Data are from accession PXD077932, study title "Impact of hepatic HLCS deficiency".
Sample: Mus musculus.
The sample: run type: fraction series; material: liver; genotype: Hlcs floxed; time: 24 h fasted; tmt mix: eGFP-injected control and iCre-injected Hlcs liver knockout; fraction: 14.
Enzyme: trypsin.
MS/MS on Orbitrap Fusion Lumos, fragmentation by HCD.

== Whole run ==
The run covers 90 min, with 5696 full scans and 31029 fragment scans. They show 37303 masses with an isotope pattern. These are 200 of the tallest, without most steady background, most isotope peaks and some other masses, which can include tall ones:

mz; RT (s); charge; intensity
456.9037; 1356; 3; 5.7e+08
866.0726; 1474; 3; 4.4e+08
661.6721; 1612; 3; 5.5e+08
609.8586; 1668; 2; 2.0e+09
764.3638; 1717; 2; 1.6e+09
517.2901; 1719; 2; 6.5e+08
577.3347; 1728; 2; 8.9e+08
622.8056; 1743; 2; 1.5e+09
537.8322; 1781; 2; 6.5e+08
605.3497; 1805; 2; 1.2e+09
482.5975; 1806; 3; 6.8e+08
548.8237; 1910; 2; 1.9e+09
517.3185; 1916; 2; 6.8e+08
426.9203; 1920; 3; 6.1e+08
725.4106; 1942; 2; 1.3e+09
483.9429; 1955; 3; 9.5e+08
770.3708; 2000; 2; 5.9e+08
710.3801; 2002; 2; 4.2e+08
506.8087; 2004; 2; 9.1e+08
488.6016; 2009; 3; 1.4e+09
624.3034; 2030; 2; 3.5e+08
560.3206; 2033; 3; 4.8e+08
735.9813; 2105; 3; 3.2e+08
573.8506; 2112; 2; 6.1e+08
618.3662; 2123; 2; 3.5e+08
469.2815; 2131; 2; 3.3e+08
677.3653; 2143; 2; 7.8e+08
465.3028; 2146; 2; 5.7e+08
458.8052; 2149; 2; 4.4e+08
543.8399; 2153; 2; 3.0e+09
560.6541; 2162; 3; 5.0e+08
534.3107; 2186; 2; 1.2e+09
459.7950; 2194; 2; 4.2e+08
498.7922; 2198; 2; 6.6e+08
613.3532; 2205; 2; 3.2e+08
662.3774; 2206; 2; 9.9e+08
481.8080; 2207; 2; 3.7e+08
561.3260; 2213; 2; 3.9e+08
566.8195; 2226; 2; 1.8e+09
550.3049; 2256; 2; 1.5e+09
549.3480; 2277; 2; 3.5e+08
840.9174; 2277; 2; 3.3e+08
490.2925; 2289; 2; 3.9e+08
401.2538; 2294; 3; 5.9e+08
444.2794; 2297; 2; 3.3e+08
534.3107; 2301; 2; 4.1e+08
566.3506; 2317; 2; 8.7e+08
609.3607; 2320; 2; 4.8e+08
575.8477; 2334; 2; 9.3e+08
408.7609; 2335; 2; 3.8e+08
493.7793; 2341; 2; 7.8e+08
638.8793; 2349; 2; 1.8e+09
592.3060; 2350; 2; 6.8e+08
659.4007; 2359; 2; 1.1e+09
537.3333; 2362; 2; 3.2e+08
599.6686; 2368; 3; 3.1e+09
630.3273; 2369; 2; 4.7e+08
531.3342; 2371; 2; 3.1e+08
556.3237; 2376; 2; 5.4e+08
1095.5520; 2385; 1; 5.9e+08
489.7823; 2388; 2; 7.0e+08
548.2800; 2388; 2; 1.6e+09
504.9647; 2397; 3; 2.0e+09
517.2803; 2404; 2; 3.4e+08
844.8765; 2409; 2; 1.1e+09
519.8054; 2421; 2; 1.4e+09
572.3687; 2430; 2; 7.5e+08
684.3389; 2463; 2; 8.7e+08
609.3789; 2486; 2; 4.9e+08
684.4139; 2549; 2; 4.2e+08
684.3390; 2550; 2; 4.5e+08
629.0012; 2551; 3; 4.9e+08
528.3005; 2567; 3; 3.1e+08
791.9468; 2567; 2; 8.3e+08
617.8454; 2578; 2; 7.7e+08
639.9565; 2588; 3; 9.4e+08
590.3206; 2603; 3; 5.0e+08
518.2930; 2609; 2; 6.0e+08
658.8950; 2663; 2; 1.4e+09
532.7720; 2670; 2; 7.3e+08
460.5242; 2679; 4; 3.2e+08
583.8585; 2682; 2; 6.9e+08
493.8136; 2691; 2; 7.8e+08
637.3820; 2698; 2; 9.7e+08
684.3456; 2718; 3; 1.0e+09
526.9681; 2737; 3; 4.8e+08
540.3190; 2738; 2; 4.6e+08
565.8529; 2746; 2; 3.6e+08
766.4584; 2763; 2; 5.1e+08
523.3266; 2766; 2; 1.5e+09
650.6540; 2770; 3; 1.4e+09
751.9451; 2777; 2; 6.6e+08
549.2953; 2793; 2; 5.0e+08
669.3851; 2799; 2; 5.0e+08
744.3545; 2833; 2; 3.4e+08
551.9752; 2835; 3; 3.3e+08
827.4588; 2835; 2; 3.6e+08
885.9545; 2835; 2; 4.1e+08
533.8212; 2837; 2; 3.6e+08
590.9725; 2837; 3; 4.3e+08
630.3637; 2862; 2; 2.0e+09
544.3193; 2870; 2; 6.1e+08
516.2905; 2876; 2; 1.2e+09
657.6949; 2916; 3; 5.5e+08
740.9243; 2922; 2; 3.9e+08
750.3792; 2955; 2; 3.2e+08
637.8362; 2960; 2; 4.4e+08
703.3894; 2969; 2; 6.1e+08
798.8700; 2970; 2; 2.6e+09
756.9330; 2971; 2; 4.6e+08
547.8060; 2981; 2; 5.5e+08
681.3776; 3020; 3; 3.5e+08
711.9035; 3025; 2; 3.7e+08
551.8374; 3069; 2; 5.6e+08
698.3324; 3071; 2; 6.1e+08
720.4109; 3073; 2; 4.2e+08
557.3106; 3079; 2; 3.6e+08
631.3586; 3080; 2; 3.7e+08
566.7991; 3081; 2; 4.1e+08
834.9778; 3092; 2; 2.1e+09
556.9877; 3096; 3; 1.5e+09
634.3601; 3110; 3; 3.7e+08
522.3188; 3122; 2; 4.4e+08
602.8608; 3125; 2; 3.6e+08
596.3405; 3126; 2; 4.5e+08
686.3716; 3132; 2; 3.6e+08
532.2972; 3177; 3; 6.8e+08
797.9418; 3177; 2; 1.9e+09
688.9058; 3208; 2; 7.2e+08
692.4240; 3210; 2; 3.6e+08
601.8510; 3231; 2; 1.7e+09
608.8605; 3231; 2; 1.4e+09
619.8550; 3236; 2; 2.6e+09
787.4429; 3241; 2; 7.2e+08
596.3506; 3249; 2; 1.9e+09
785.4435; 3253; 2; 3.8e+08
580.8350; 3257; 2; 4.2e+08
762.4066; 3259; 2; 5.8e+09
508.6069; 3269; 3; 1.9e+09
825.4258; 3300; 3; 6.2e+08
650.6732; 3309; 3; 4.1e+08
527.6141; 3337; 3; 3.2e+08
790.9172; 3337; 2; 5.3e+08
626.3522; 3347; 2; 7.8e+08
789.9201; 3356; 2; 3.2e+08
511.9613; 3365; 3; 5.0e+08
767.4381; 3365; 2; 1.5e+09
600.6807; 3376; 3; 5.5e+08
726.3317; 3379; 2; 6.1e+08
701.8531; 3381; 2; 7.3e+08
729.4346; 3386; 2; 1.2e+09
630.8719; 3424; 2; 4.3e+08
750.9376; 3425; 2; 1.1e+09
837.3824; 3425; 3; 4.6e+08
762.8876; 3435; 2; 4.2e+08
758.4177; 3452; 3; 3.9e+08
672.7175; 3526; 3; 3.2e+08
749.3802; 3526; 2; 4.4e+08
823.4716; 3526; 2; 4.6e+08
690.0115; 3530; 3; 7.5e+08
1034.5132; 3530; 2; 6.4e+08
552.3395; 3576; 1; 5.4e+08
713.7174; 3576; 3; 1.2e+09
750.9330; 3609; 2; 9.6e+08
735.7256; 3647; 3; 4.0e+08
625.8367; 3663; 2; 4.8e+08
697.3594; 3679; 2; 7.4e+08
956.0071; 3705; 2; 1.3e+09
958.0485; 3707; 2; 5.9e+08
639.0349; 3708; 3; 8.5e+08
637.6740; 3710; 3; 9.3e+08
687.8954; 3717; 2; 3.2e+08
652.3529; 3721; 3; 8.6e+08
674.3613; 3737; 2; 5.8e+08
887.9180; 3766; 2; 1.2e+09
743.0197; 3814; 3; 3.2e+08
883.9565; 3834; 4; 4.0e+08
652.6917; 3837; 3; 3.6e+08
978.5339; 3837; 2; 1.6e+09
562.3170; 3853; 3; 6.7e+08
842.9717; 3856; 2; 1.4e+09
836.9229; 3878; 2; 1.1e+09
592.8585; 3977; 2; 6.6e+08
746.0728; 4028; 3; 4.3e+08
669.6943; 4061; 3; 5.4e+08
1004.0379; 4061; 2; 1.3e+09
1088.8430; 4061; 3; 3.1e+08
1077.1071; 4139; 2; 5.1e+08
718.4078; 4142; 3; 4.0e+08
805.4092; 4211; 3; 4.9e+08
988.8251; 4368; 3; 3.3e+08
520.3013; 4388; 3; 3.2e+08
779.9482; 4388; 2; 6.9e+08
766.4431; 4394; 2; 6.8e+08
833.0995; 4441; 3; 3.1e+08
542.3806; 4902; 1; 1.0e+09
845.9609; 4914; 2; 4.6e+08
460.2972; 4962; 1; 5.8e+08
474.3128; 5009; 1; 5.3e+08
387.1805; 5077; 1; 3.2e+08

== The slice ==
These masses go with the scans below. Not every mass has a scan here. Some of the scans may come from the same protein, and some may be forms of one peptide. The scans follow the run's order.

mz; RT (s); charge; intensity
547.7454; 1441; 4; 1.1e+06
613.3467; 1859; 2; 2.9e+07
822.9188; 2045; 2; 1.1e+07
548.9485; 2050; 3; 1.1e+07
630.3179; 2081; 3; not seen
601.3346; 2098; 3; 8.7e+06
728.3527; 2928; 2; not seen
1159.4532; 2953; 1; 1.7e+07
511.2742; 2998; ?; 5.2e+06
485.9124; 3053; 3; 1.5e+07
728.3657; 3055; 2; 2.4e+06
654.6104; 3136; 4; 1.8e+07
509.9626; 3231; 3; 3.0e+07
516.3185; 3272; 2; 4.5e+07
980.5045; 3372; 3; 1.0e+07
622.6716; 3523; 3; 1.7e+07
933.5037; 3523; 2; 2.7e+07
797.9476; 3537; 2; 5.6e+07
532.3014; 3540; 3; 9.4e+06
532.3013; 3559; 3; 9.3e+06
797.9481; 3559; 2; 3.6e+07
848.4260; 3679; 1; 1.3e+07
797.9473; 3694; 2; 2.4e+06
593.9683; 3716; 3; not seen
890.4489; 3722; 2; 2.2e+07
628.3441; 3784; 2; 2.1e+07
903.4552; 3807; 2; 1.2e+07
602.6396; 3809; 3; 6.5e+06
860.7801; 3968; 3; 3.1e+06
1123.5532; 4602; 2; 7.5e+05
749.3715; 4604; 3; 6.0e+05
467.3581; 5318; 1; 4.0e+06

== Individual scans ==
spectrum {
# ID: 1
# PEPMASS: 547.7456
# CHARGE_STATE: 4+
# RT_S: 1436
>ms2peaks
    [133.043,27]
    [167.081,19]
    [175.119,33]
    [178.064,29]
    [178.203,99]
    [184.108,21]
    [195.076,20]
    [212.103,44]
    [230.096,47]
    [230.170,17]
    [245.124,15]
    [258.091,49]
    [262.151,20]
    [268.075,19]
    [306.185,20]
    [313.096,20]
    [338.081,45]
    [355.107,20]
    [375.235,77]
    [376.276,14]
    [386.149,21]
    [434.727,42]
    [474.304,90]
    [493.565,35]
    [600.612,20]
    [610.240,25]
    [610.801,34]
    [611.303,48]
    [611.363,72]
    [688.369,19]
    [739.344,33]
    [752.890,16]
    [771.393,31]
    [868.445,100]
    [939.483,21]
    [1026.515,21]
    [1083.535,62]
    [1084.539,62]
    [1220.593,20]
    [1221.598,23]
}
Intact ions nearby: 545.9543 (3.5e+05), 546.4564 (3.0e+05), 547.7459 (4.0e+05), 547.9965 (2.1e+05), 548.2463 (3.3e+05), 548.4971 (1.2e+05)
Fragment matches:
y1 +R	175.119
y2 +S	262.151
y3 +L	375.235
y4 +V	474.304
y5 +H	611.363
y5++	306.185
y6 +C(+57.02)	771.393
y7 +P	868.445
y7++	434.727
y8 +A	939.483
y9 +S	1026.515
y10 +G	1083.535
y11 +H	1220.593
y11++	610.801
y13++ +PC(+57.02)	739.344
b2 +NP	212.103
y2-NH3	245.124
b2-NH3	195.076
b3-NH3	355.107
a2	184.108
int(PC(+57.02)-CO)	230.096
int(PC(+57.02))	258.091
int(PC(+57.02)Q)	386.149
int(PC(+57.02)HGSA)	610.240
immonium C(cam)	133.043
y11++ isotope	611.303
y10 isotope	1084.539
y11 isotope	1221.598
Proposed peptide: NPC(+57.02)QPNPC(+57.02)HGSAPC(+57.02)HVLSR (confidence 0.99)

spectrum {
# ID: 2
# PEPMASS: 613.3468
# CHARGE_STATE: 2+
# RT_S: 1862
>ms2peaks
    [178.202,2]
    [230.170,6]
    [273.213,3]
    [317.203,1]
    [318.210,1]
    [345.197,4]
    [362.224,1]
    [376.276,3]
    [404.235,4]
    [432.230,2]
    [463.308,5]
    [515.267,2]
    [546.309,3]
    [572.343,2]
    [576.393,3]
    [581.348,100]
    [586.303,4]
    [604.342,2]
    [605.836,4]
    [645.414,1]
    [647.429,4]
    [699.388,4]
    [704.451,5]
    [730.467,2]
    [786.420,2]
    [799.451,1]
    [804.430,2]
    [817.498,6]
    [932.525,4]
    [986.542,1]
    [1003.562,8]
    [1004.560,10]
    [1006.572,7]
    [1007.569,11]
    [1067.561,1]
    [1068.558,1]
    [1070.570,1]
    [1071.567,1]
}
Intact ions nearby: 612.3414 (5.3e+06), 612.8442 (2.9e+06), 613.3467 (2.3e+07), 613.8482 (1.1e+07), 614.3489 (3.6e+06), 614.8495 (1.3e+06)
Fragment matches:
y1 +K(+229.16)	376.276
y2 +S	463.308
y3 +L	576.393
y4 +A	647.429
b1 +(+229.16)-D	345.197
b2 +S	432.230
y5-CH4SO	730.467
y6-CH4SO	817.498
b3-CH4SO	515.267
b4-CH4SO	586.303
b5-CH4SO	699.388
b6-CH4SO	786.420
a1	317.203
a2	404.235
precursor-CH4SO++	581.348
precursor-H2O++	604.342
intact tag	230.170
Proposed peptide: (+229.16)-DSM(+15.99)ALSK(+229.16) (confidence 0.90)

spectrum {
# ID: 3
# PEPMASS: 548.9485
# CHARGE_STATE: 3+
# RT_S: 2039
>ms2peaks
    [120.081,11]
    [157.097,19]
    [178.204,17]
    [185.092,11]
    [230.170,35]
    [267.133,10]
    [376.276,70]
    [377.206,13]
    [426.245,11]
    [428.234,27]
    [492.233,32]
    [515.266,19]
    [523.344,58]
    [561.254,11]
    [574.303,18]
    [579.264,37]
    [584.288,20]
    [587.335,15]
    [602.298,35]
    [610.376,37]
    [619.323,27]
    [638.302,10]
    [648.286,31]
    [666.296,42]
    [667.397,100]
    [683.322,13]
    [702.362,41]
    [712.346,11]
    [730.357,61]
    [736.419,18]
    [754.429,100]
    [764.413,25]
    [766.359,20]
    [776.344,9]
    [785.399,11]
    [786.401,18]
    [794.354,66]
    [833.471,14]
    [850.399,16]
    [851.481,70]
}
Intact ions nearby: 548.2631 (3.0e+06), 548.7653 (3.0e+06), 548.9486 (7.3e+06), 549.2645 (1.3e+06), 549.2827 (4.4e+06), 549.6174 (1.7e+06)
Fragment matches:
y1 +K(+229.16)	376.276
y2 +F	523.344
y3 +S	610.376
y4 +G	667.397
y5 +S	754.429
y6 +P	851.481
y6++	426.245
b1 +(+229.16)-M(+15.99)	377.206
b2 +D	492.233
b3 +S	579.264
b4 +S	666.296
b5 +Q	794.354
y5-H2O	736.419
y6-H2O	833.471
b2-CH4SO	428.234
b3-CH4SO	515.266
b3-H2O	561.254
b4-CH4SO	602.298
b4-H2O	648.286
b5-CH4SO	730.357
b5-H2O	776.344
a4	638.302
a5	766.359
int(PS-CO)	157.097
int(PS)	185.092
immonium F	120.081
intact tag	230.170
Proposed peptide: (+229.16)-M(+15.99)DSSQPSGSFK(+229.16) (confidence 0.99)

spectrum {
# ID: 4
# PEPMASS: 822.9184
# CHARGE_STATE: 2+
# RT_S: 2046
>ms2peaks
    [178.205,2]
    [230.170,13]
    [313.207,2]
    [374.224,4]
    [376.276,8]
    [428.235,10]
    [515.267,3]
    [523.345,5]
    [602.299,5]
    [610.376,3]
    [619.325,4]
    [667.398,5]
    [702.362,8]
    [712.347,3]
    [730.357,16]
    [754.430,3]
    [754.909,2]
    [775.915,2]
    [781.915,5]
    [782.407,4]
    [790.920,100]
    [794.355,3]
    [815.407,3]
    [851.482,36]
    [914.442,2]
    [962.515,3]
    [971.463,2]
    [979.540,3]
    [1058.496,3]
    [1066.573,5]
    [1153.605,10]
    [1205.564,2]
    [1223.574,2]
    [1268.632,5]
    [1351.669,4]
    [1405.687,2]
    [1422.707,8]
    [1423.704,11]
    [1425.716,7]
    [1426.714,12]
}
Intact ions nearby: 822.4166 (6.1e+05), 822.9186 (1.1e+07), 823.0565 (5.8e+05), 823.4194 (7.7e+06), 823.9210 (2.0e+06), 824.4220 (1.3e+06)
Same neutral mass as scan 3, in a different charge state and at about the same time. Shared peaks include that scan's b5, y1, y2, y3, y4, y5 and y6.
Fragment matches:
y1 +K(+229.16)	376.276
y2 +F	523.345
y3 +S	610.376
y4 +G	667.398
y5 +S	754.430
y6 +P	851.482
y7 +Q	979.540
y8 +S	1066.573
y9 +S	1153.605
y10 +D	1268.632
b5	794.355
y7-NH3	962.515
b2-CH4SO	428.235
b3-CH4SO	515.267
b4-CH4SO	602.299
b5-CH4SO	730.357
b7-CH4SO	914.442
b8-CH4SO	971.463
b9-CH4SO	1058.496
b10-CH4SO	1205.564
precursor-CH4SO++	790.920
intact tag	230.170
Proposed peptide: (+229.16)-M(+15.99)DSSQPSGSFK(+229.16) (confidence 0.99)

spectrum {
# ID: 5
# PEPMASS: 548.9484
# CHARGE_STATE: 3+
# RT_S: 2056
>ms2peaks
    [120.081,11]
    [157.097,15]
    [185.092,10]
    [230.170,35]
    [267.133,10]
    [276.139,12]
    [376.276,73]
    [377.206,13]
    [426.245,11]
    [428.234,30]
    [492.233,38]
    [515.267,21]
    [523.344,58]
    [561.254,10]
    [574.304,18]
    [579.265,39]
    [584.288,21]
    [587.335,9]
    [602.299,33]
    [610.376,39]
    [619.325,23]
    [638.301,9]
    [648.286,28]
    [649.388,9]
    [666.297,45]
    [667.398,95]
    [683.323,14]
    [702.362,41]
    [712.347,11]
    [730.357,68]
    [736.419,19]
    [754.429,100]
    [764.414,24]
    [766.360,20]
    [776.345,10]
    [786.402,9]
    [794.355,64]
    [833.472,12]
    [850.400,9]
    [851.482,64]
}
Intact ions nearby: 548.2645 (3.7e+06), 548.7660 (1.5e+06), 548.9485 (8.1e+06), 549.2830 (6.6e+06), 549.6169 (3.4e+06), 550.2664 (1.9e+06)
The same precursor as scan 3 and at about the same time. Recurring here: scan 3's b5, y1, y2, y3, y4, y5, y6 and y6++.
Fragment matches:
y1 +K(+229.16)	376.276
y2 +F	523.344
y3 +S	610.376
y4 +G	667.398
y5 +S	754.429
y6 +P	851.482
y6++	426.245
b1 +(+229.16)-M(+15.99)	377.206
b2 +D	492.233
b3 +S	579.265
b4 +S	666.297
b5 +Q	794.355
y4-H2O	649.388
y5-H2O	736.419
y6-H2O	833.472
b2-CH4SO	428.234
b3-CH4SO	515.267
b3-H2O	561.254
b4-CH4SO	602.299
b4-H2O	648.286
b5-CH4SO	730.357
b5-H2O	776.345
a4	638.301
a5	766.360
int(PS-CO)	157.097
int(PS)	185.092
immonium F	120.081
intact tag	230.170
Proposed peptide: (+229.16)-M(+15.99)DSSQPSGSFK(+229.16) (confidence 0.99)

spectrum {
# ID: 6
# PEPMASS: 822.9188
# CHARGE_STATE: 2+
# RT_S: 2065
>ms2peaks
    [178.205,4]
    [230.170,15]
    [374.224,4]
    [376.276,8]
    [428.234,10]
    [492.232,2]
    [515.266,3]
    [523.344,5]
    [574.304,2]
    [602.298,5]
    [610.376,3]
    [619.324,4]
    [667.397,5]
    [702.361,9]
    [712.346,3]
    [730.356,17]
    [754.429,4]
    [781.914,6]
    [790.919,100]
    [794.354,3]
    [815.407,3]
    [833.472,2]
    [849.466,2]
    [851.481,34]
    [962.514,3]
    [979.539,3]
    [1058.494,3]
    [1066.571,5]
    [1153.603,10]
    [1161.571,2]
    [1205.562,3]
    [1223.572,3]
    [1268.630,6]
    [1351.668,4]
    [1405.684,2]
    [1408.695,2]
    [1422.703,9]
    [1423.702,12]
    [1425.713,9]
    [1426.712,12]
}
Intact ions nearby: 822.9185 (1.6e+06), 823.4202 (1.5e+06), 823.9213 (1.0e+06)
The same neutral mass as scan 5, at another charge and at about the same time. The peaks in common include that scan's b2, b5, y1, y2, y3, y4, y5 and y6.
Fragment matches:
y1 +K(+229.16)	376.276
y2 +F	523.344
y3 +S	610.376
y4 +G	667.397
y5 +S	754.429
y6 +P	851.481
y7 +Q	979.539
y8 +S	1066.571
y9 +S	1153.603
y10 +D	1268.630
b2 +(+229.16)-M(+15.99)D	492.232
b5 +SSQ	794.354
y6-H2O	833.472
y7-NH3	962.514
b2-CH4SO	428.234
b3-CH4SO	515.266
b4-CH4SO	602.298
b5-CH4SO	730.356
b9-CH4SO	1058.494
b10-CH4SO	1205.562
precursor-CH4SO++	790.919
intact tag	230.170
Proposed peptide: (+229.16)-M(+15.99)DSSQPSGSFK(+229.16) (confidence 0.99)

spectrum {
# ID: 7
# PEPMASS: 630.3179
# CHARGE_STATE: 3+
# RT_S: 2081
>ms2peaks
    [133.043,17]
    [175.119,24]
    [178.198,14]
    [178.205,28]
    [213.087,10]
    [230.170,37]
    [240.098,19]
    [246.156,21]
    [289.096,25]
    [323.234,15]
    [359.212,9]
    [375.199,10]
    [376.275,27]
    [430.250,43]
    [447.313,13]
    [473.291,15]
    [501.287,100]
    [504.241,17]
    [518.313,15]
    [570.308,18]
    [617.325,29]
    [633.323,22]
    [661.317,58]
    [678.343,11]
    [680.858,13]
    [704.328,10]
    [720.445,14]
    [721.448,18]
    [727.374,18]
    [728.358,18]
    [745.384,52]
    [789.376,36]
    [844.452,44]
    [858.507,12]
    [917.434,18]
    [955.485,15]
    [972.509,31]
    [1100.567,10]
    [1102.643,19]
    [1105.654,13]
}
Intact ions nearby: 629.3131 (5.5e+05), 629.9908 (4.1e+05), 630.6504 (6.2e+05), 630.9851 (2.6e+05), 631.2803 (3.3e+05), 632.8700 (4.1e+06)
Fragment matches:
y1 +R	175.119
y2 +A	246.156
y3 +E	375.199
y4 +E	504.241
y5 +I	617.325
y6 +Q	745.384
y7 +V	844.452
y8 +Q	972.509
y9 +Q	1100.567
b1 +(+229.16)-E	359.212
b2 +A	430.250
b3 +A	501.287
b4 +C(+57.02)	661.317
b5 +Q	789.376
b6 +Q	917.434
y6-H2O	727.374
y6-NH3	728.358
y8-NH3	955.485
a3	473.291
a4	633.323
int(C(+57.02)Q)	289.096
immonium C(cam)	133.043
intact tag	230.170
Proposed peptide: (+229.16)-EAAC(+57.02)QQQVQIEEAR (confidence 0.99)

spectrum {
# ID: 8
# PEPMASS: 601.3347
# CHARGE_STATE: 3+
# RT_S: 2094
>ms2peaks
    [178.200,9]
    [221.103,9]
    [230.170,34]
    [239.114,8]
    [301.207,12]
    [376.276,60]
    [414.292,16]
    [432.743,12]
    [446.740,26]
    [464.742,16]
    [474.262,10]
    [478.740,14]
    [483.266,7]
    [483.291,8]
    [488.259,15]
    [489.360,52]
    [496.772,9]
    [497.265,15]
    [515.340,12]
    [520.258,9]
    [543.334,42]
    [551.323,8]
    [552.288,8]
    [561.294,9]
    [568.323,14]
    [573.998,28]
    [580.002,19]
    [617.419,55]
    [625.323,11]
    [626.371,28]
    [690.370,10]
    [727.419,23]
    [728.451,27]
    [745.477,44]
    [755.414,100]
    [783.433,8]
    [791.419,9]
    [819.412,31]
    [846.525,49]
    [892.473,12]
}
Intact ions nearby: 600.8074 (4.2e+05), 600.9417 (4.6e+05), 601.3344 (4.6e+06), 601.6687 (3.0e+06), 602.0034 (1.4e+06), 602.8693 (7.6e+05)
Fragment matches:
y1 +K(+229.16)	376.276
y2 +L	489.360
y3 +Q	617.419
y4 +Q	745.477
y5 +T	846.525
b1 +(+229.16)-A	301.207
b2 +L	414.292
b3 +E	543.334
b4 +M(+15.99)	690.370
b5 +E	819.412
b6++ +H	478.740
y4-NH3	728.451
y6-H2O++	483.291
b4-CH4SO	626.371
b5-CH4SO	755.414
b6-CH4SO	892.473
b7-H2O++	520.258
a3	515.340
a5	791.419
precursor-CH4SO+++	580.002
int(HT-H2O)	221.103
int(HT)	239.114
intact tag	230.170
Proposed peptide: (+229.16)-ALEM(+15.99)EHTQQLK(+229.16) (confidence 0.99)

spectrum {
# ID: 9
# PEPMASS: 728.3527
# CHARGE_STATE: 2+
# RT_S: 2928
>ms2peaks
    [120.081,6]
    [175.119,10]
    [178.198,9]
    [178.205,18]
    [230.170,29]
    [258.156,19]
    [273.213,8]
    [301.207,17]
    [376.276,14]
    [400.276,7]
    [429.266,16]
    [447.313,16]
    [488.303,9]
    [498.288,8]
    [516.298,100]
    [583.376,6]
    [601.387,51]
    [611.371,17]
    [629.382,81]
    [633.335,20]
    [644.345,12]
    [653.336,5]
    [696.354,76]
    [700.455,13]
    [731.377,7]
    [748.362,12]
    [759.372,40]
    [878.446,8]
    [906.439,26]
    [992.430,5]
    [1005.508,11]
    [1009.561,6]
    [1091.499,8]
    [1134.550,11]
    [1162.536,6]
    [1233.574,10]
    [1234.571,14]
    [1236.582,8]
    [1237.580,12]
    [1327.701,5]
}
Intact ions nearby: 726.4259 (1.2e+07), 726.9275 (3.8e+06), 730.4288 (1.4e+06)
Fragment matches:
y1 +R	175.119
b1 +(+229.16)-A	301.207
b2 +V	400.276
b4 +ED	644.345
b5 +D	759.372
b6 +F	906.439
b7 +V	1005.508
b8 +E	1134.550
y2-CH4SO	258.156
y5-CH4SO	633.335
y6-CH4SO	748.362
y8-CH4SO	992.430
y9-CH4SO	1091.499
a1	273.213
a5	731.377
a6	878.446
precursor-CH4SO++	696.354
immonium F	120.081
intact tag	230.170
Proposed peptide: (+229.16)-AVEDDFVEM(+15.99)R (confidence 0.99)

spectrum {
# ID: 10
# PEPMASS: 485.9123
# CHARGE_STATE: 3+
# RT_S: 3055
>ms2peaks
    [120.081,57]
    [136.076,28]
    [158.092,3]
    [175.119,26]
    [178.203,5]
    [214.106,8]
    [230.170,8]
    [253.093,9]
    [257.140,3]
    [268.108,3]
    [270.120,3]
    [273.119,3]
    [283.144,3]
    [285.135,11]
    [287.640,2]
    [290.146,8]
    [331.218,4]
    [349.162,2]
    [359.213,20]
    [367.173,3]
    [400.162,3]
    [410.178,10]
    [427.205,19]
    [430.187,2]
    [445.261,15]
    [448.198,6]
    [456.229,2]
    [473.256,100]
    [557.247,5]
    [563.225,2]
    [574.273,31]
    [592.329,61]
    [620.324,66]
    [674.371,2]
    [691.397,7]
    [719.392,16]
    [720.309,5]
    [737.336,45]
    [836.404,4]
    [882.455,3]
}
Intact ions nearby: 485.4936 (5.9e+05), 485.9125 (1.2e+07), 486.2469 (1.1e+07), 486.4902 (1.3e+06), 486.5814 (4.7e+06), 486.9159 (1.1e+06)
Fragment matches:
y1 +R	175.119
y2 +D	290.146
y3 +H	427.205
y3++	214.106
y4 +F	574.273
y4++	287.640
y5 +Y	737.336
y6 +V	836.404
b1 +(+229.16)-E	359.213
b2 +N	473.256
b3 +F	620.324
b4 +V	719.392
b5 +Y	882.455
y1-NH3	158.092
y2-NH3	273.119
y3-NH3	410.178
y4-NH3	557.247
y5-NH3	720.309
b2-NH3	456.229
a1	331.218
a2	445.261
a3	592.329
a4	691.397
int(HD)	253.093
int(FH-CO)	257.140
int(FH)	285.135
int(FHD)	400.162
int(YFH)	448.198
int(YFHD)	563.225
immonium F	120.081
immonium Y	136.076
intact tag	230.170
Proposed peptide: (+229.16)-ENFVYFHDR (confidence 0.99)

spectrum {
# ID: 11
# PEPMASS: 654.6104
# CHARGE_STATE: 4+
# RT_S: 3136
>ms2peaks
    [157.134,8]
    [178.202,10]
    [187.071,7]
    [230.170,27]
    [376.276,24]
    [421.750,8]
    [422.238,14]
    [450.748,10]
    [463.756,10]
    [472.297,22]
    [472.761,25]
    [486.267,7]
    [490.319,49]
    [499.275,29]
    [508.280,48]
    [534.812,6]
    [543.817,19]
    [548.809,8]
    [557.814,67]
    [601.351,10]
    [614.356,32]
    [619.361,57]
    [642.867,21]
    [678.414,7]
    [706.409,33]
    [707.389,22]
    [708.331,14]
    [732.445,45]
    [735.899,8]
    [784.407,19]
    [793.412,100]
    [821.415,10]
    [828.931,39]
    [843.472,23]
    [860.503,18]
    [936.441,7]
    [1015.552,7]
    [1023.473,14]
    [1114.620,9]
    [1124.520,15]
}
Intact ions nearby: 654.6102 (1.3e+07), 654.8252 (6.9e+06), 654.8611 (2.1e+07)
Fragment matches:
y1 +K(+229.16)	376.276
y2 +N	490.319
y3 +E	619.361
y4 +L	732.445
y5 +Q	860.503
b2 +(+229.16)-IE	472.297
b4 +PH	706.409
b5 +H	843.472
b5++	422.238
b6++ +T	472.761
b7 +A	1015.552
b7++	508.280
b8 +V	1114.620
b8++	557.814
b9++ +L	614.356
b10++ +G	642.867
b11++ +E	707.389
b12++ +G	735.899
b13++ +D	793.412
b14++ +A	828.931
y3-H2O	601.351
y5-H2O++	421.750
b6-H2O++	463.756
b7-H2O++	499.275
b8-H2O++	548.809
b13-H2O++	784.407
a4	678.414
int(GE)	187.071
intact tag	230.170
Proposed peptide: (+229.16)-IEPHHTAVLGEGDAVQLENK(+229.16) (confidence 0.99)

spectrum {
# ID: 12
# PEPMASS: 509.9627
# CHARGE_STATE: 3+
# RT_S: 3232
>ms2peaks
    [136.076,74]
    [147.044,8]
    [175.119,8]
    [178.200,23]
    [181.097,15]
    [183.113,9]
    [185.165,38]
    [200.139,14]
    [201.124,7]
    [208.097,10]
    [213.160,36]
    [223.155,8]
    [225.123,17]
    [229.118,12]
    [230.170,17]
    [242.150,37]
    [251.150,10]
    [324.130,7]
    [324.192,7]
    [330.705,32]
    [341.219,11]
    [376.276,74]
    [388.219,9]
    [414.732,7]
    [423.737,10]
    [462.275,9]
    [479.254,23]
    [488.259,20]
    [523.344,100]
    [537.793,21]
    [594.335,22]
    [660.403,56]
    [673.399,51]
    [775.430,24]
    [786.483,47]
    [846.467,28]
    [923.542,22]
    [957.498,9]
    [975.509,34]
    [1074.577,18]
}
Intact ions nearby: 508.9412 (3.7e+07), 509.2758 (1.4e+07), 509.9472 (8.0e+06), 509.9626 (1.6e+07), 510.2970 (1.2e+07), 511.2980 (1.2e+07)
Fragment matches:
y1 +K(+229.16)	376.276
y2 +F	523.344
y3 +H	660.403
y3++	330.705
y4 +D	775.430
y4++	388.219
y5 +A	846.467
y5++	423.737
y6 +E	975.509
y6++	488.259
y7 +V	1074.577
y7++	537.793
y8++ +L	594.335
b2 +IQ	242.150
b3 +V	341.219
y5-H2O++	414.732
y6-H2O	957.498
y6-H2O++	479.254
b2-NH3	225.123
b3-NH3	324.192
int(VL-CO)	185.165
int(VE-CO)	201.124
int(VL)	213.160
int(VE)	229.118
int(ADH)	324.130
intact tag	230.170
Proposed peptide: IQVLVEADHFK(+229.16) (confidence 0.99)

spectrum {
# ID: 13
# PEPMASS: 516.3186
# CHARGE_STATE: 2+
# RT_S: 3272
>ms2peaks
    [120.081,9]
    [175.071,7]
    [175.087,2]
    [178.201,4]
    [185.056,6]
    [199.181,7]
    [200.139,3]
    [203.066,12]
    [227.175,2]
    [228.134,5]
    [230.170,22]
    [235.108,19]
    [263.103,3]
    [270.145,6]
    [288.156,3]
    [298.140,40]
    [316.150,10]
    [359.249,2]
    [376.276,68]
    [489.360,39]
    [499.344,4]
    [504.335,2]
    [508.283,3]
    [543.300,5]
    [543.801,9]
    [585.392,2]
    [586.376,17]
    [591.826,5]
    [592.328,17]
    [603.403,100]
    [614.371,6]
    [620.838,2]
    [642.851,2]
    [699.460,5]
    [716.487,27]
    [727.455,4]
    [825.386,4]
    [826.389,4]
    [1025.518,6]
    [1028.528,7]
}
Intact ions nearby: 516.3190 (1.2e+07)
Fragment matches:
y1 +K(+229.16)	376.276
y2 +L	489.360
y3 +N	603.403
y4 +I	716.487
b2 +DS	203.066
b3 +L	316.150
y1-NH3	359.249
y3-H2O	585.392
y3-NH3	586.376
y4-NH3	699.460
b2-H2O	185.056
b3-H2O	298.140
a2	175.071
a3	288.156
int(LI-CO)	199.181
int(IN-CO)	200.139
int(LI)	227.175
int(IN)	228.134
intact tag	230.170
Proposed peptide: DSLINLK(+229.16) (confidence 0.99)

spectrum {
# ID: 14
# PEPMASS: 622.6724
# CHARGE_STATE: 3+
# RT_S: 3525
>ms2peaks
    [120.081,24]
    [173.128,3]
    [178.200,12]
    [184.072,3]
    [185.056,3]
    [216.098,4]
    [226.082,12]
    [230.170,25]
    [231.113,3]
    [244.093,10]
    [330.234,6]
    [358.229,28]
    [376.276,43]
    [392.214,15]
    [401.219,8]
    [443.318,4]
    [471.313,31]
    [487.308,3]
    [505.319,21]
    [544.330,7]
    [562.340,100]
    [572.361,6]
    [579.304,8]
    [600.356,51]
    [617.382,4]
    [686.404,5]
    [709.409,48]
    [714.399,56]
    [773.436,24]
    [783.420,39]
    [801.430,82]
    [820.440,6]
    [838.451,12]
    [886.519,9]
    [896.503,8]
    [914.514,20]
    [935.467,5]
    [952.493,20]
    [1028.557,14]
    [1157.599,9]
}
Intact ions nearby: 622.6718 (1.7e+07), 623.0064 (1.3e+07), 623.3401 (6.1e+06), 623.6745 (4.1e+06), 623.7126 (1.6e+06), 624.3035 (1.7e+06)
Fragment matches:
y1 +K(+229.16)	376.276
y2 +E	505.319
y3 +G	562.340
y4 +F	709.409
y5 +E	838.451
y6 +N	952.493
b1 +(+229.16)-Q	358.229
b2 +L	471.313
b3 +E	600.356
b4 +N	714.399
b5 +S	801.430
b6 +L	914.514
b7 +N	1028.557
b8 +E	1157.599
y2-H2O	487.308
y3-H2O	544.330
y5-H2O	820.440
y6-NH3	935.467
b5-H2O	783.420
b6-H2O	896.503
a1	330.234
a2	443.318
a3	572.361
a4	686.404
a5	773.436
a6	886.519
int(EN-CO)	216.098
int(EN-H2O)	226.082
int(EN)	244.093
immonium F	120.081
intact tag	230.170
Proposed peptide: (+229.16)-QLENSLNEFGEK(+229.16) (confidence 0.99)

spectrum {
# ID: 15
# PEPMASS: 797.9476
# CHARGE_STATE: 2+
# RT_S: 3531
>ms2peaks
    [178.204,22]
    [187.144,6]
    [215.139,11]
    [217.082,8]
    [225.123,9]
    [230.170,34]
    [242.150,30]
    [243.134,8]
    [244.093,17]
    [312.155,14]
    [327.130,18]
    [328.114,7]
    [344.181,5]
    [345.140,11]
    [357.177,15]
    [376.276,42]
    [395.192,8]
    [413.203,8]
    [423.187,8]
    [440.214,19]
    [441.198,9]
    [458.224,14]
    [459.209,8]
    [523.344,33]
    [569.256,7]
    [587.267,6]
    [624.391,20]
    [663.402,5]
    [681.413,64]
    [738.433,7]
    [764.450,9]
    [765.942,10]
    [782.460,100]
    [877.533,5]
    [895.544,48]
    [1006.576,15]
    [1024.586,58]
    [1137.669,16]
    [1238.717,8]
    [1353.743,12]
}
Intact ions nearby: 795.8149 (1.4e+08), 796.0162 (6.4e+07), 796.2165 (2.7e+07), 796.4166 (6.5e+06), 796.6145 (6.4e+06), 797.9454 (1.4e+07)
Fragment matches:
y1 +K(+229.16)	376.276
y2 +F	523.344
y3 +T	624.391
y4 +G	681.413
y5 +T	782.460
y6 +I	895.544
y7 +E	1024.586
y8 +I	1137.669
y9 +T	1238.717
y10 +D	1353.743
b2 +IQ	242.150
b3 +D	357.177
b4 +T	458.224
y4-H2O	663.402
y5-H2O	764.450
y6-H2O	877.533
y7-H2O	1006.576
b2-NH3	225.123
b4-H2O	440.214
b4-NH3	441.198
int(TI-CO)	187.144
int(TI)	215.139
int(DT)	217.082
int(IE)	243.134
int(QD)	244.093
int(QDT-H2O)	327.130
int(TIE)	344.181
int(QDT)	345.140
int(DTIE)	459.209
intact tag	230.170
Proposed peptide: IQDTIEITGTFK(+229.16) (confidence 0.99)

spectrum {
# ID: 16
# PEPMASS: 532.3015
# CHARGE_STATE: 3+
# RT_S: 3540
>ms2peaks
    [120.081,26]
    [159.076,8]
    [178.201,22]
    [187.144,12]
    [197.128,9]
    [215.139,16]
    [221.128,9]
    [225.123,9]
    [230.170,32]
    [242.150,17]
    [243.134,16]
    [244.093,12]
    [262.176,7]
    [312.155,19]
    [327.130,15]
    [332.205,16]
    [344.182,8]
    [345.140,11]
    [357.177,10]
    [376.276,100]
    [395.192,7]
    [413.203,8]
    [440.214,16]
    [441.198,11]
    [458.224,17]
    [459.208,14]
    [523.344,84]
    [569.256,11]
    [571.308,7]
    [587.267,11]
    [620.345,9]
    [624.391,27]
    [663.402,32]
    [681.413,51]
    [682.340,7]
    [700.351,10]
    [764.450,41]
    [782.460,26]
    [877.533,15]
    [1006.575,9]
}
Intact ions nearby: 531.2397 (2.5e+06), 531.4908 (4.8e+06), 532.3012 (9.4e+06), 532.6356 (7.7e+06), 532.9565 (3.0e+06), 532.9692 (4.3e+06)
Same neutral mass as scan 15, in a different charge state and at about the same time. Recurring here: scan 15's b2, b3, b4, y1, y2, y3, y4 and y5.
Fragment matches:
y1 +K(+229.16)	376.276
y2 +F	523.344
y2++	262.176
y3 +T	624.391
y4 +G	681.413
y5 +T	782.460
b2 +IQ	242.150
b3 +D	357.177
b4 +T	458.224
b5 +I	571.308
b6 +E	700.351
y4-H2O	663.402
y4-H2O++	332.205
y5-H2O	764.450
y6-H2O	877.533
y7-H2O	1006.575
b2-NH3	225.123
b4-H2O	440.214
b4-NH3	441.198
b6-H2O	682.340
int(TG)	159.076
int(TI-CO)	187.144
int(TI-H2O)	197.128
int(TI)	215.139
int(IE)	243.134
int(QD)	244.093
int(QDT-H2O)	327.130
int(TIE)	344.182
int(QDT)	345.140
int(DTIE)	459.208
immonium F	120.081
intact tag	230.170
Proposed peptide: IQDTIEITGTFK(+229.16) (confidence 0.99)

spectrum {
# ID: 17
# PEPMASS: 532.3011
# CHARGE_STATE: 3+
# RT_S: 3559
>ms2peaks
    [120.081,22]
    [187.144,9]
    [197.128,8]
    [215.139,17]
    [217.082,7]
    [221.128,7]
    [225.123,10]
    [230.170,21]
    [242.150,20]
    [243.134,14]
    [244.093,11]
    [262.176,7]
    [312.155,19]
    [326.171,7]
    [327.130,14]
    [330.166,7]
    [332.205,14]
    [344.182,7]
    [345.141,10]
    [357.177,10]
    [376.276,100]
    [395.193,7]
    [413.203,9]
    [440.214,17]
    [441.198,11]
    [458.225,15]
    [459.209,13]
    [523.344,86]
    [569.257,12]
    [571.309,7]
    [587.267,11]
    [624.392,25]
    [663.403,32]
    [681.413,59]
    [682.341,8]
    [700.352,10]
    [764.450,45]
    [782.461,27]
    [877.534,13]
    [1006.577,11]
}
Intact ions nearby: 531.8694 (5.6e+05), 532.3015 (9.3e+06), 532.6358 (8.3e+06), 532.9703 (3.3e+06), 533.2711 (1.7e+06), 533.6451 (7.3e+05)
The same neutral mass as scan 15, at another charge and at about the same time. Shared peaks include scan 15's b2, b3, b4, y1, y2, y3, y4 and y5.
Fragment matches:
y1 +K(+229.16)	376.276
y2 +F	523.344
y2++	262.176
y3 +T	624.392
y4 +G	681.413
y5 +T	782.461
b2 +IQ	242.150
b3 +D	357.177
b4 +T	458.225
b5 +I	571.309
b6 +E	700.352
y4-H2O	663.403
y4-H2O++	332.205
y5-H2O	764.450
y6-H2O	877.534
y7-H2O	1006.577
b2-NH3	225.123
b4-H2O	440.214
b4-NH3	441.198
b6-H2O	682.341
int(TI-CO)	187.144
int(TI-H2O)	197.128
int(TI)	215.139
int(DT)	217.082
int(IE)	243.134
int(QD)	244.093
int(DTI-H2O)	312.155
int(TIE-H2O)	326.171
int(QDT-H2O)	327.130
int(DTI)	330.166
int(TIE)	344.182
int(QDT)	345.141
int(DTIE)	459.209
immonium F	120.081
intact tag	230.170
Proposed peptide: IQDTIEITGTFK(+229.16) (confidence 0.99)

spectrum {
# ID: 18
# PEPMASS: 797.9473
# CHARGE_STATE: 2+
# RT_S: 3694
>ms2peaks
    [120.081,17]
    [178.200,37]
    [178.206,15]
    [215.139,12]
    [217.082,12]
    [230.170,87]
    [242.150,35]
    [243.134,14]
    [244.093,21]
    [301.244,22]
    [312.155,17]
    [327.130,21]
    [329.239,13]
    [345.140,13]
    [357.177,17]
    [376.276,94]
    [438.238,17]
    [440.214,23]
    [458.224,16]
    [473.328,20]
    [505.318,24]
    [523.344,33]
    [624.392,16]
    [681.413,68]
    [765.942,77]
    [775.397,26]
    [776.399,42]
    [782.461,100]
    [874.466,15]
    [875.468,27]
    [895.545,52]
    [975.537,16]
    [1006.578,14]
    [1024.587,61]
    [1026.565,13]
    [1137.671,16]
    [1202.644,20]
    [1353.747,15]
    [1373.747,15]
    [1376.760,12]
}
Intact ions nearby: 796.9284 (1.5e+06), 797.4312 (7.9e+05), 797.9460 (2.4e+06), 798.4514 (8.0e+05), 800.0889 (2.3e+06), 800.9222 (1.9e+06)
The same precursor as scan 15, but 3 min later. Recurring here: scan 15's y2, y3, y4, y5, y6, y7, y8 and y10.
Fragment matches:
y1 +K(+229.16)	376.276
y2 +F	523.344
y3 +T	624.392
y4 +G	681.413
y5 +T	782.461
y6 +I	895.545
y7 +E	1024.587
y8 +I	1137.671
y10 +DT	1353.747
b2 +IQ	242.150
b3 +D	357.177
b4 +T	458.224
y7-H2O	1006.578
b4-H2O	440.214
int(TI)	215.139
int(DT)	217.082
int(IE)	243.134
int(QD)	244.093
int(QDT-H2O)	327.130
int(QDT)	345.140
immonium F	120.081
intact tag	230.170
Proposed peptide: IQDTIEITGTFK(+229.16) (confidence 0.99)

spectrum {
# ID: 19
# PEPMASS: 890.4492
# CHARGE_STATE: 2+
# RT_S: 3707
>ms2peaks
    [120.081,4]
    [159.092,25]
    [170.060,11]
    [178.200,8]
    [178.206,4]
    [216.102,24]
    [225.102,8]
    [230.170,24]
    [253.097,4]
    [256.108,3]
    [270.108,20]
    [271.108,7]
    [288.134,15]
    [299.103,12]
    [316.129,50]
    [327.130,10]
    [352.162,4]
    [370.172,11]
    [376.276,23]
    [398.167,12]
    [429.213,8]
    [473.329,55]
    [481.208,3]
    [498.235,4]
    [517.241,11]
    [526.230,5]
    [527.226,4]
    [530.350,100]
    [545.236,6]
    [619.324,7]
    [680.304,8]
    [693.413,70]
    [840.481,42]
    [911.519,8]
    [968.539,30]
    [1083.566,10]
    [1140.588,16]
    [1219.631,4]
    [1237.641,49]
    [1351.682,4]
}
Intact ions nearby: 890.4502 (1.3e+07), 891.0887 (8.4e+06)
Fragment matches:
y1 +K(+229.16)	376.276
y2 +P	473.329
y3 +G	530.350
y4 +Y	693.413
y5 +F	840.481
y6 +A	911.519
y7 +G	968.539
y8 +D	1083.566
y9 +G	1140.588
y10 +P	1237.641
y10++	619.324
y11 +N	1351.682
b2 +WE	316.129
b3 +L	429.213
y10-H2O	1219.631
b4-NH3	526.230
b6-NH3	680.304
a2	288.134
int(PGD)	270.108
int(PGDG)	327.130
int(PGDGA)	398.167
int(PGDGAF)	545.236
immonium F	120.081
immonium W	159.092
intact tag	230.170
Proposed peptide: WELNPGDGAFYGPK(+229.16) (confidence 0.99)

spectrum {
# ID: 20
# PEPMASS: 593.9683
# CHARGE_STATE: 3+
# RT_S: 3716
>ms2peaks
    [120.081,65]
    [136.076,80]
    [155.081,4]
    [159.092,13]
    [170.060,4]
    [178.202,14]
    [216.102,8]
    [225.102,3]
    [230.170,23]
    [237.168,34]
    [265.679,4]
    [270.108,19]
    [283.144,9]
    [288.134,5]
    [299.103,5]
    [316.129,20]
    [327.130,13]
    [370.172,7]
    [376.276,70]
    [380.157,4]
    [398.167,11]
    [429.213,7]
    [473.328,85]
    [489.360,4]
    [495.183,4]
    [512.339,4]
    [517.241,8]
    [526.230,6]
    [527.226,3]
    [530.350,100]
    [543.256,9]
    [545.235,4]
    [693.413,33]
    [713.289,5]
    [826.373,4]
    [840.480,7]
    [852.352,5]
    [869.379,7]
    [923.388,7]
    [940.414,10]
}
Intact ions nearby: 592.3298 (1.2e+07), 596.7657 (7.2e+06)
The same neutral mass as scan 19, in a different charge state and at about the same time. Recurring here: scan 19's b2, b3, y1, y2, y3, y4 and y5.
Fragment matches:
y1 +K(+229.16)	376.276
y2 +P	473.328
y2++	237.168
y3 +G	530.350
y3++	265.679
y4 +Y	693.413
y5 +F	840.480
b2 +WE	316.129
b3 +L	429.213
b4 +N	543.256
b8	869.379
b9 +A	940.414
y3-H2O	512.339
b4-NH3	526.230
b8-NH3	852.352
b9-NH3	923.388
a2	288.134
int(PG)	155.081
int(PGD)	270.108
int(PGDG)	327.130
int(PGDGA)	398.167
int(PGDGAF)	545.235
immonium F	120.081
immonium Y	136.076
immonium W	159.092
intact tag	230.170
Proposed peptide: WELNPGDGAFYGPK(+229.16) (confidence 0.99)

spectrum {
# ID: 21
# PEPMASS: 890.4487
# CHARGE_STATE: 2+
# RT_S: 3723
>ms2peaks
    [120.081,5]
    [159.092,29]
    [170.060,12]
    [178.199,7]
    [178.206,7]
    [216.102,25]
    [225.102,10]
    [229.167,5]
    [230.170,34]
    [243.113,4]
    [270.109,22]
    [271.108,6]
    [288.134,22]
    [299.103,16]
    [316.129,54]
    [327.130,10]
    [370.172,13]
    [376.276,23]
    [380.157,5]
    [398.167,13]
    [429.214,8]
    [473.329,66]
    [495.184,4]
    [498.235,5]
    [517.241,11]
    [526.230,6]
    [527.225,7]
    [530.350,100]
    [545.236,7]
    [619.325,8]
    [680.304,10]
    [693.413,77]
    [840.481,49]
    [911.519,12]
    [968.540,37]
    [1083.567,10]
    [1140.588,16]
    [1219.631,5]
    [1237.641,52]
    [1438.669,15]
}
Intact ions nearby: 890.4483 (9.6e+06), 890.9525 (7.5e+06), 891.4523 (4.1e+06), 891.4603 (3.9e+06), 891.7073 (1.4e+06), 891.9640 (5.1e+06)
Same neutral mass as scan 20, at another charge and at about the same time. Recurring here: that scan's b2, b3, y1, y2, y3, y4 and y5.
Fragment matches:
y1 +K(+229.16)	376.276
y2 +P	473.329
y3 +G	530.350
y4 +Y	693.413
y5 +F	840.481
y6 +A	911.519
y7 +G	968.540
y8 +D	1083.567
y9 +G	1140.588
y10 +P	1237.641
y10++	619.325
b2 +WE	316.129
b3 +L	429.214
y10-H2O	1219.631
b4-NH3	526.230
b6-NH3	680.304
a2	288.134
int(PGD)	270.109
int(PGDG)	327.130
int(PGDGA)	398.167
int(PGDGAF)	545.236
immonium F	120.081
immonium W	159.092
intact tag	230.170
Proposed peptide: WELNPGDGAFYGPK(+229.16) (confidence 0.99)

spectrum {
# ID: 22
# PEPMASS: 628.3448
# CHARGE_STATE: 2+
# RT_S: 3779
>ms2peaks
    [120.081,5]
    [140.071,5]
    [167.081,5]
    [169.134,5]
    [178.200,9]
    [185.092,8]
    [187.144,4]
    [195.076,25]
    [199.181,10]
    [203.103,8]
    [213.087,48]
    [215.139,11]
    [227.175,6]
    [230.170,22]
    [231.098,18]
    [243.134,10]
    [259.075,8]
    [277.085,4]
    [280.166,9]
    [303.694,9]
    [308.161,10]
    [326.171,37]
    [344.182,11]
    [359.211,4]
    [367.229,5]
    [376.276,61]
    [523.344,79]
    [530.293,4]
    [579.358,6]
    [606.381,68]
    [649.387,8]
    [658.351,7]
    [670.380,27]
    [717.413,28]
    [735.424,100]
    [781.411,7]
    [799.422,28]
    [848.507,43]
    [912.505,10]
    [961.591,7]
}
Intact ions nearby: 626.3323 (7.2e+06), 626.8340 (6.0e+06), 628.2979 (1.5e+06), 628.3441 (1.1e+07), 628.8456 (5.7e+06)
Fragment matches:
y1 +K(+229.16)	376.276
y2 +F	523.344
y3 +M(+15.99)	670.380
y4 +E	799.422
y5 +L	912.505
b2 +ET	231.098
b3 +L	344.182
y3-CH4SO	606.381
y4-CH4SO	735.424
y4-H2O	781.411
y5-CH4SO	848.507
y6-CH4SO	961.591
b2-H2O	213.087
b3-H2O	326.171
a2	203.103
int(TL-CO)	187.144
int(LL-CO)	199.181
int(TL)	215.139
int(LL)	227.175
int(LE)	243.134
int(EM(+15.99)-H2O)	259.075
int(EM(+15.99))	277.085
immonium F	120.081
intact tag	230.170
Proposed peptide: ETLLEM(+15.99)FK(+229.16) (confidence 0.99)

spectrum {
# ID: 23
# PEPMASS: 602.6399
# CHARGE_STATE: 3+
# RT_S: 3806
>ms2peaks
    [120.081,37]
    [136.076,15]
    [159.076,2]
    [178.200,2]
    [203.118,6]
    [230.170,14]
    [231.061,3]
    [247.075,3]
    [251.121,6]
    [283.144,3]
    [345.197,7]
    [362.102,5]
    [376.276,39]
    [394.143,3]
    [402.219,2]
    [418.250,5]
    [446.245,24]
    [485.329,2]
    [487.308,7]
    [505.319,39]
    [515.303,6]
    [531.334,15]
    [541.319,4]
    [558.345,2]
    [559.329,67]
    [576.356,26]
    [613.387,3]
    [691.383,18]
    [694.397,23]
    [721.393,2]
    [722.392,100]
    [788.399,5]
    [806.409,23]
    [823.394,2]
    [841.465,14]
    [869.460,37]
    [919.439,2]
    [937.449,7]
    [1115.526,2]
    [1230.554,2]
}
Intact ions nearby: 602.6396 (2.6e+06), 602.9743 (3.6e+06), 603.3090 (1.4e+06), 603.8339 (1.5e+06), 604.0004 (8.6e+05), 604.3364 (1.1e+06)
Fragment matches:
y1 +K(+229.16)	376.276
y2 +E	505.319
y3 +A	576.356
y4 +D	691.383
y5 +D	806.409
y6 +M	937.449
b1 +(+229.16)-D	345.197
b2 +T	446.245
b3 +L	559.329
b4 +Y	722.392
b5 +F	869.460
b7 +MD	1115.526
b8 +D	1230.554
y2-H2O	487.308
y3-H2O	558.345
y5-H2O	788.399
y6-H2O	919.439
b3-H2O	541.319
a2	418.250
a3	531.334
a4	694.397
a5	841.465
int(DD)	231.061
int(MD)	247.075
int(MDD)	362.102
int(FMD)	394.143
immonium F	120.081
immonium Y	136.076
intact tag	230.170
Proposed peptide: (+229.16)-DTLYFMDDAEK(+229.16) (confidence 0.99)

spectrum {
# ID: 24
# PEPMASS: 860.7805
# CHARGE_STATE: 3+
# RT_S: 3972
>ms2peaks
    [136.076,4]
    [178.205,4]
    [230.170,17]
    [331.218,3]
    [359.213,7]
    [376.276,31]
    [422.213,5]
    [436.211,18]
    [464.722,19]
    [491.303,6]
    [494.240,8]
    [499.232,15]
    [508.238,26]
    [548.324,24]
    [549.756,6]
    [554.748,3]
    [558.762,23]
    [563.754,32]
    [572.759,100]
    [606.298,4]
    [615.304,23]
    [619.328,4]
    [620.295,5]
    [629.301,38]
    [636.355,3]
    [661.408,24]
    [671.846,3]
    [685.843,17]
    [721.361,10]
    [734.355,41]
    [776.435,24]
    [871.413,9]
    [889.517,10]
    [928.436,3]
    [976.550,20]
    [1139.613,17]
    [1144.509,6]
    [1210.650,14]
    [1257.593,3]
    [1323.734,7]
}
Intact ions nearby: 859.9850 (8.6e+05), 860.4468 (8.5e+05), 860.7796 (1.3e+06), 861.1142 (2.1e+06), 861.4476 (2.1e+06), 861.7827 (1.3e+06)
Fragment matches:
y1 +K(+229.16)	376.276
y2 +D	491.303
y3 +G	548.324
y4 +L	661.408
y5 +D	776.435
y6 +I	889.517
y7 +S	976.550
y8 +Y	1139.613
y9 +A	1210.650
y10 +L	1323.734
b1 +(+229.16)-E	359.213
b3 +PY	619.328
b4 +D	734.355
b5 +H	871.413
b5++	436.211
b6 +G	928.436
b6++	464.722
b7++ +S	508.238
b8 +E	1144.509
b8++	572.759
b9 +I	1257.593
b9++	629.301
b10++ +L	685.843
b11++ +A	721.361
b7-H2O++	499.232
b8-H2O++	563.754
b9-H2O++	620.295
a1	331.218
immonium Y	136.076
intact tag	230.170
Proposed peptide: (+229.16)-EPYDHGSEILAYSIDLGDK(+229.16) (confidence 0.99)

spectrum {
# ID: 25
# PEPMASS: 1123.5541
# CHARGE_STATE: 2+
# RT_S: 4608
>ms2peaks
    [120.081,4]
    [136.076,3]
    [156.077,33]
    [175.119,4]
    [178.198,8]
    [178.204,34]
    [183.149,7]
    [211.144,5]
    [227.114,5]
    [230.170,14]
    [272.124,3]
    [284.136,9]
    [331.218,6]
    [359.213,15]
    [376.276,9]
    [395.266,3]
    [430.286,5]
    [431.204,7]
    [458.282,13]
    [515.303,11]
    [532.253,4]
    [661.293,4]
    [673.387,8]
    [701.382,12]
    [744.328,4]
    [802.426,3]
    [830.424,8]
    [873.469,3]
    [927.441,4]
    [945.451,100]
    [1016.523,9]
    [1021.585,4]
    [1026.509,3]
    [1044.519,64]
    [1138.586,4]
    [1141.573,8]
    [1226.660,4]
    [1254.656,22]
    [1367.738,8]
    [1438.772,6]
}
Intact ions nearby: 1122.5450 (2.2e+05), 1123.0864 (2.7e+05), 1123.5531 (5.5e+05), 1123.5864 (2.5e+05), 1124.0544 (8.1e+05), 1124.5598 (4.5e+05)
Fragment matches:
y1 +H	156.077
y2 +A	227.114
y3 +G	284.136
y4 +F	431.204
y5 +T	532.253
y6 +E	661.293
b1 +(+229.16)-E	359.213
b2 +V	458.282
b3 +G	515.303
b4 +W	701.382
b5 +E	830.424
b6 +D	945.451
b7 +V	1044.519
b8 +P	1141.573
b9 +I	1254.656
b10 +I	1367.738
b11 +A	1438.772
y7-CH4SO	744.328
y11-CH4SO	1138.586
b6-H2O	927.441
b7-H2O	1026.509
a1	331.218
a2	430.286
a4	673.387
a5	802.426
a7	1016.523
a9	1226.660
int(PI-CO)	183.149
int(PI)	211.144
int(PIIA)	395.266
immonium F	120.081
intact tag	230.170
Proposed peptide: (+229.16)-EVGWEDVPIIAM(+15.99)ETFGAH (confidence 0.99)

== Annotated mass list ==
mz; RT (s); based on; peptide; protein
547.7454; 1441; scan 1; NPC(+57.02)QPNPC(+57.02)HGSAPC(+57.02)HVLSR; Agrn
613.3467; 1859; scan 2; (+229.16)-DSM(+15.99)ALSK(+229.16); Sds
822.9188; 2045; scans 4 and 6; (+229.16)-M(+15.99)DSSQPSGSFK(+229.16); Sds
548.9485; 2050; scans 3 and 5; (+229.16)-M(+15.99)DSSQPSGSFK(+229.16); Sds
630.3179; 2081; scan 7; (+229.16)-EAAC(+57.02)QQQVQIEEAR; Agrn
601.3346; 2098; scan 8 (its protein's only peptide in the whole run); (+229.16)-ALEM(+15.99)EHTQQLK(+229.16); Dtnbp1 (rests on one peptide)
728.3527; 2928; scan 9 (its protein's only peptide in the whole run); (+229.16)-AVEDDFVEM(+15.99)R; Mcmbp (rests on one peptide)
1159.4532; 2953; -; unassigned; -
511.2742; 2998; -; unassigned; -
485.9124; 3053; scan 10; (+229.16)-ENFVYFHDR; Slc27a2
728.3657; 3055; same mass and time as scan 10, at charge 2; (+229.16)-ENFVYFHDR; Slc27a2
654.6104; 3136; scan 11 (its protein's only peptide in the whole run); (+229.16)-IEPHHTAVLGEGDAVQLENK(+229.16); Pir (rests on one peptide)
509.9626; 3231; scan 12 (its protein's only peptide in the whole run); IQVLVEADHFK(+229.16); Lgals3 (rests on one peptide)
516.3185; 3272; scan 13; DSLINLK(+229.16); Cisd2
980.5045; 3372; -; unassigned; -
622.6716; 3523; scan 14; (+229.16)-QLENSLNEFGEK(+229.16); Tars1
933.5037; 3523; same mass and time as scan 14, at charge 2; (+229.16)-QLENSLNEFGEK(+229.16); Tars1
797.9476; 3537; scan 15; IQDTIEITGTFK(+229.16); Slc27a2
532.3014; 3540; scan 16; IQDTIEITGTFK(+229.16); Slc27a2
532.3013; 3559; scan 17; IQDTIEITGTFK(+229.16); Slc27a2
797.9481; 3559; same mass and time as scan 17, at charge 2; IQDTIEITGTFK(+229.16); Slc27a2
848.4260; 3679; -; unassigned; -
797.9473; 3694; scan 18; IQDTIEITGTFK(+229.16); Slc27a2
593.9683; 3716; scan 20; WELNPGDGAFYGPK(+229.16); Tars1
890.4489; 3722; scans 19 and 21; WELNPGDGAFYGPK(+229.16); Tars1
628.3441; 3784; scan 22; ETLLEM(+15.99)FK(+229.16); Tars1
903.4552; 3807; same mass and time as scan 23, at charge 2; (+229.16)-DTLYFMDDAEK(+229.16); Slc27a2
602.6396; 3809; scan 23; (+229.16)-DTLYFMDDAEK(+229.16); Slc27a2
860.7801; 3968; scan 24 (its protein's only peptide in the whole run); (+229.16)-EPYDHGSEILAYSIDLGDK(+229.16); Fndc3a (rests on one peptide)
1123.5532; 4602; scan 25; (+229.16)-EVGWEDVPIIAM(+15.99)ETFGAH; Sds
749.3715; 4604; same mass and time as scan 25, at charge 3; (+229.16)-EVGWEDVPIIAM(+15.99)ETFGAH; Sds
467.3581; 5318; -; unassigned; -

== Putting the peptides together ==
- Scans 1 and 7: 2 peptides of Agrin (Agrn, A2ASQ1). These scans cover residues 542-555 and 1472-1490 of its 1950 residues.
- Scans 2, 3, 4, 5, 6 and 25: 3 peptides of L-serine dehydratase/L-threonine deaminase (Sds, Q8VBT2). These scans cover residues 15-21, 31-41 and 182-199 of its 327 residues.
- Scans 10, 15, 16, 17, 18 and 23: 3 peptides of Long-chain fatty acid transport protein 2 (Slc27a2, O35488). These scans cover residues 472-480, 561-572 and 590-600 of its 620 residues.
- Scans 14, 19, 20, 21 and 22: 3 peptides of Threonine--tRNA ligase 1, cytoplasmic (Tars1, Q9D0R2). These scans cover residues 223-230 and 517-542 of its 722 residues.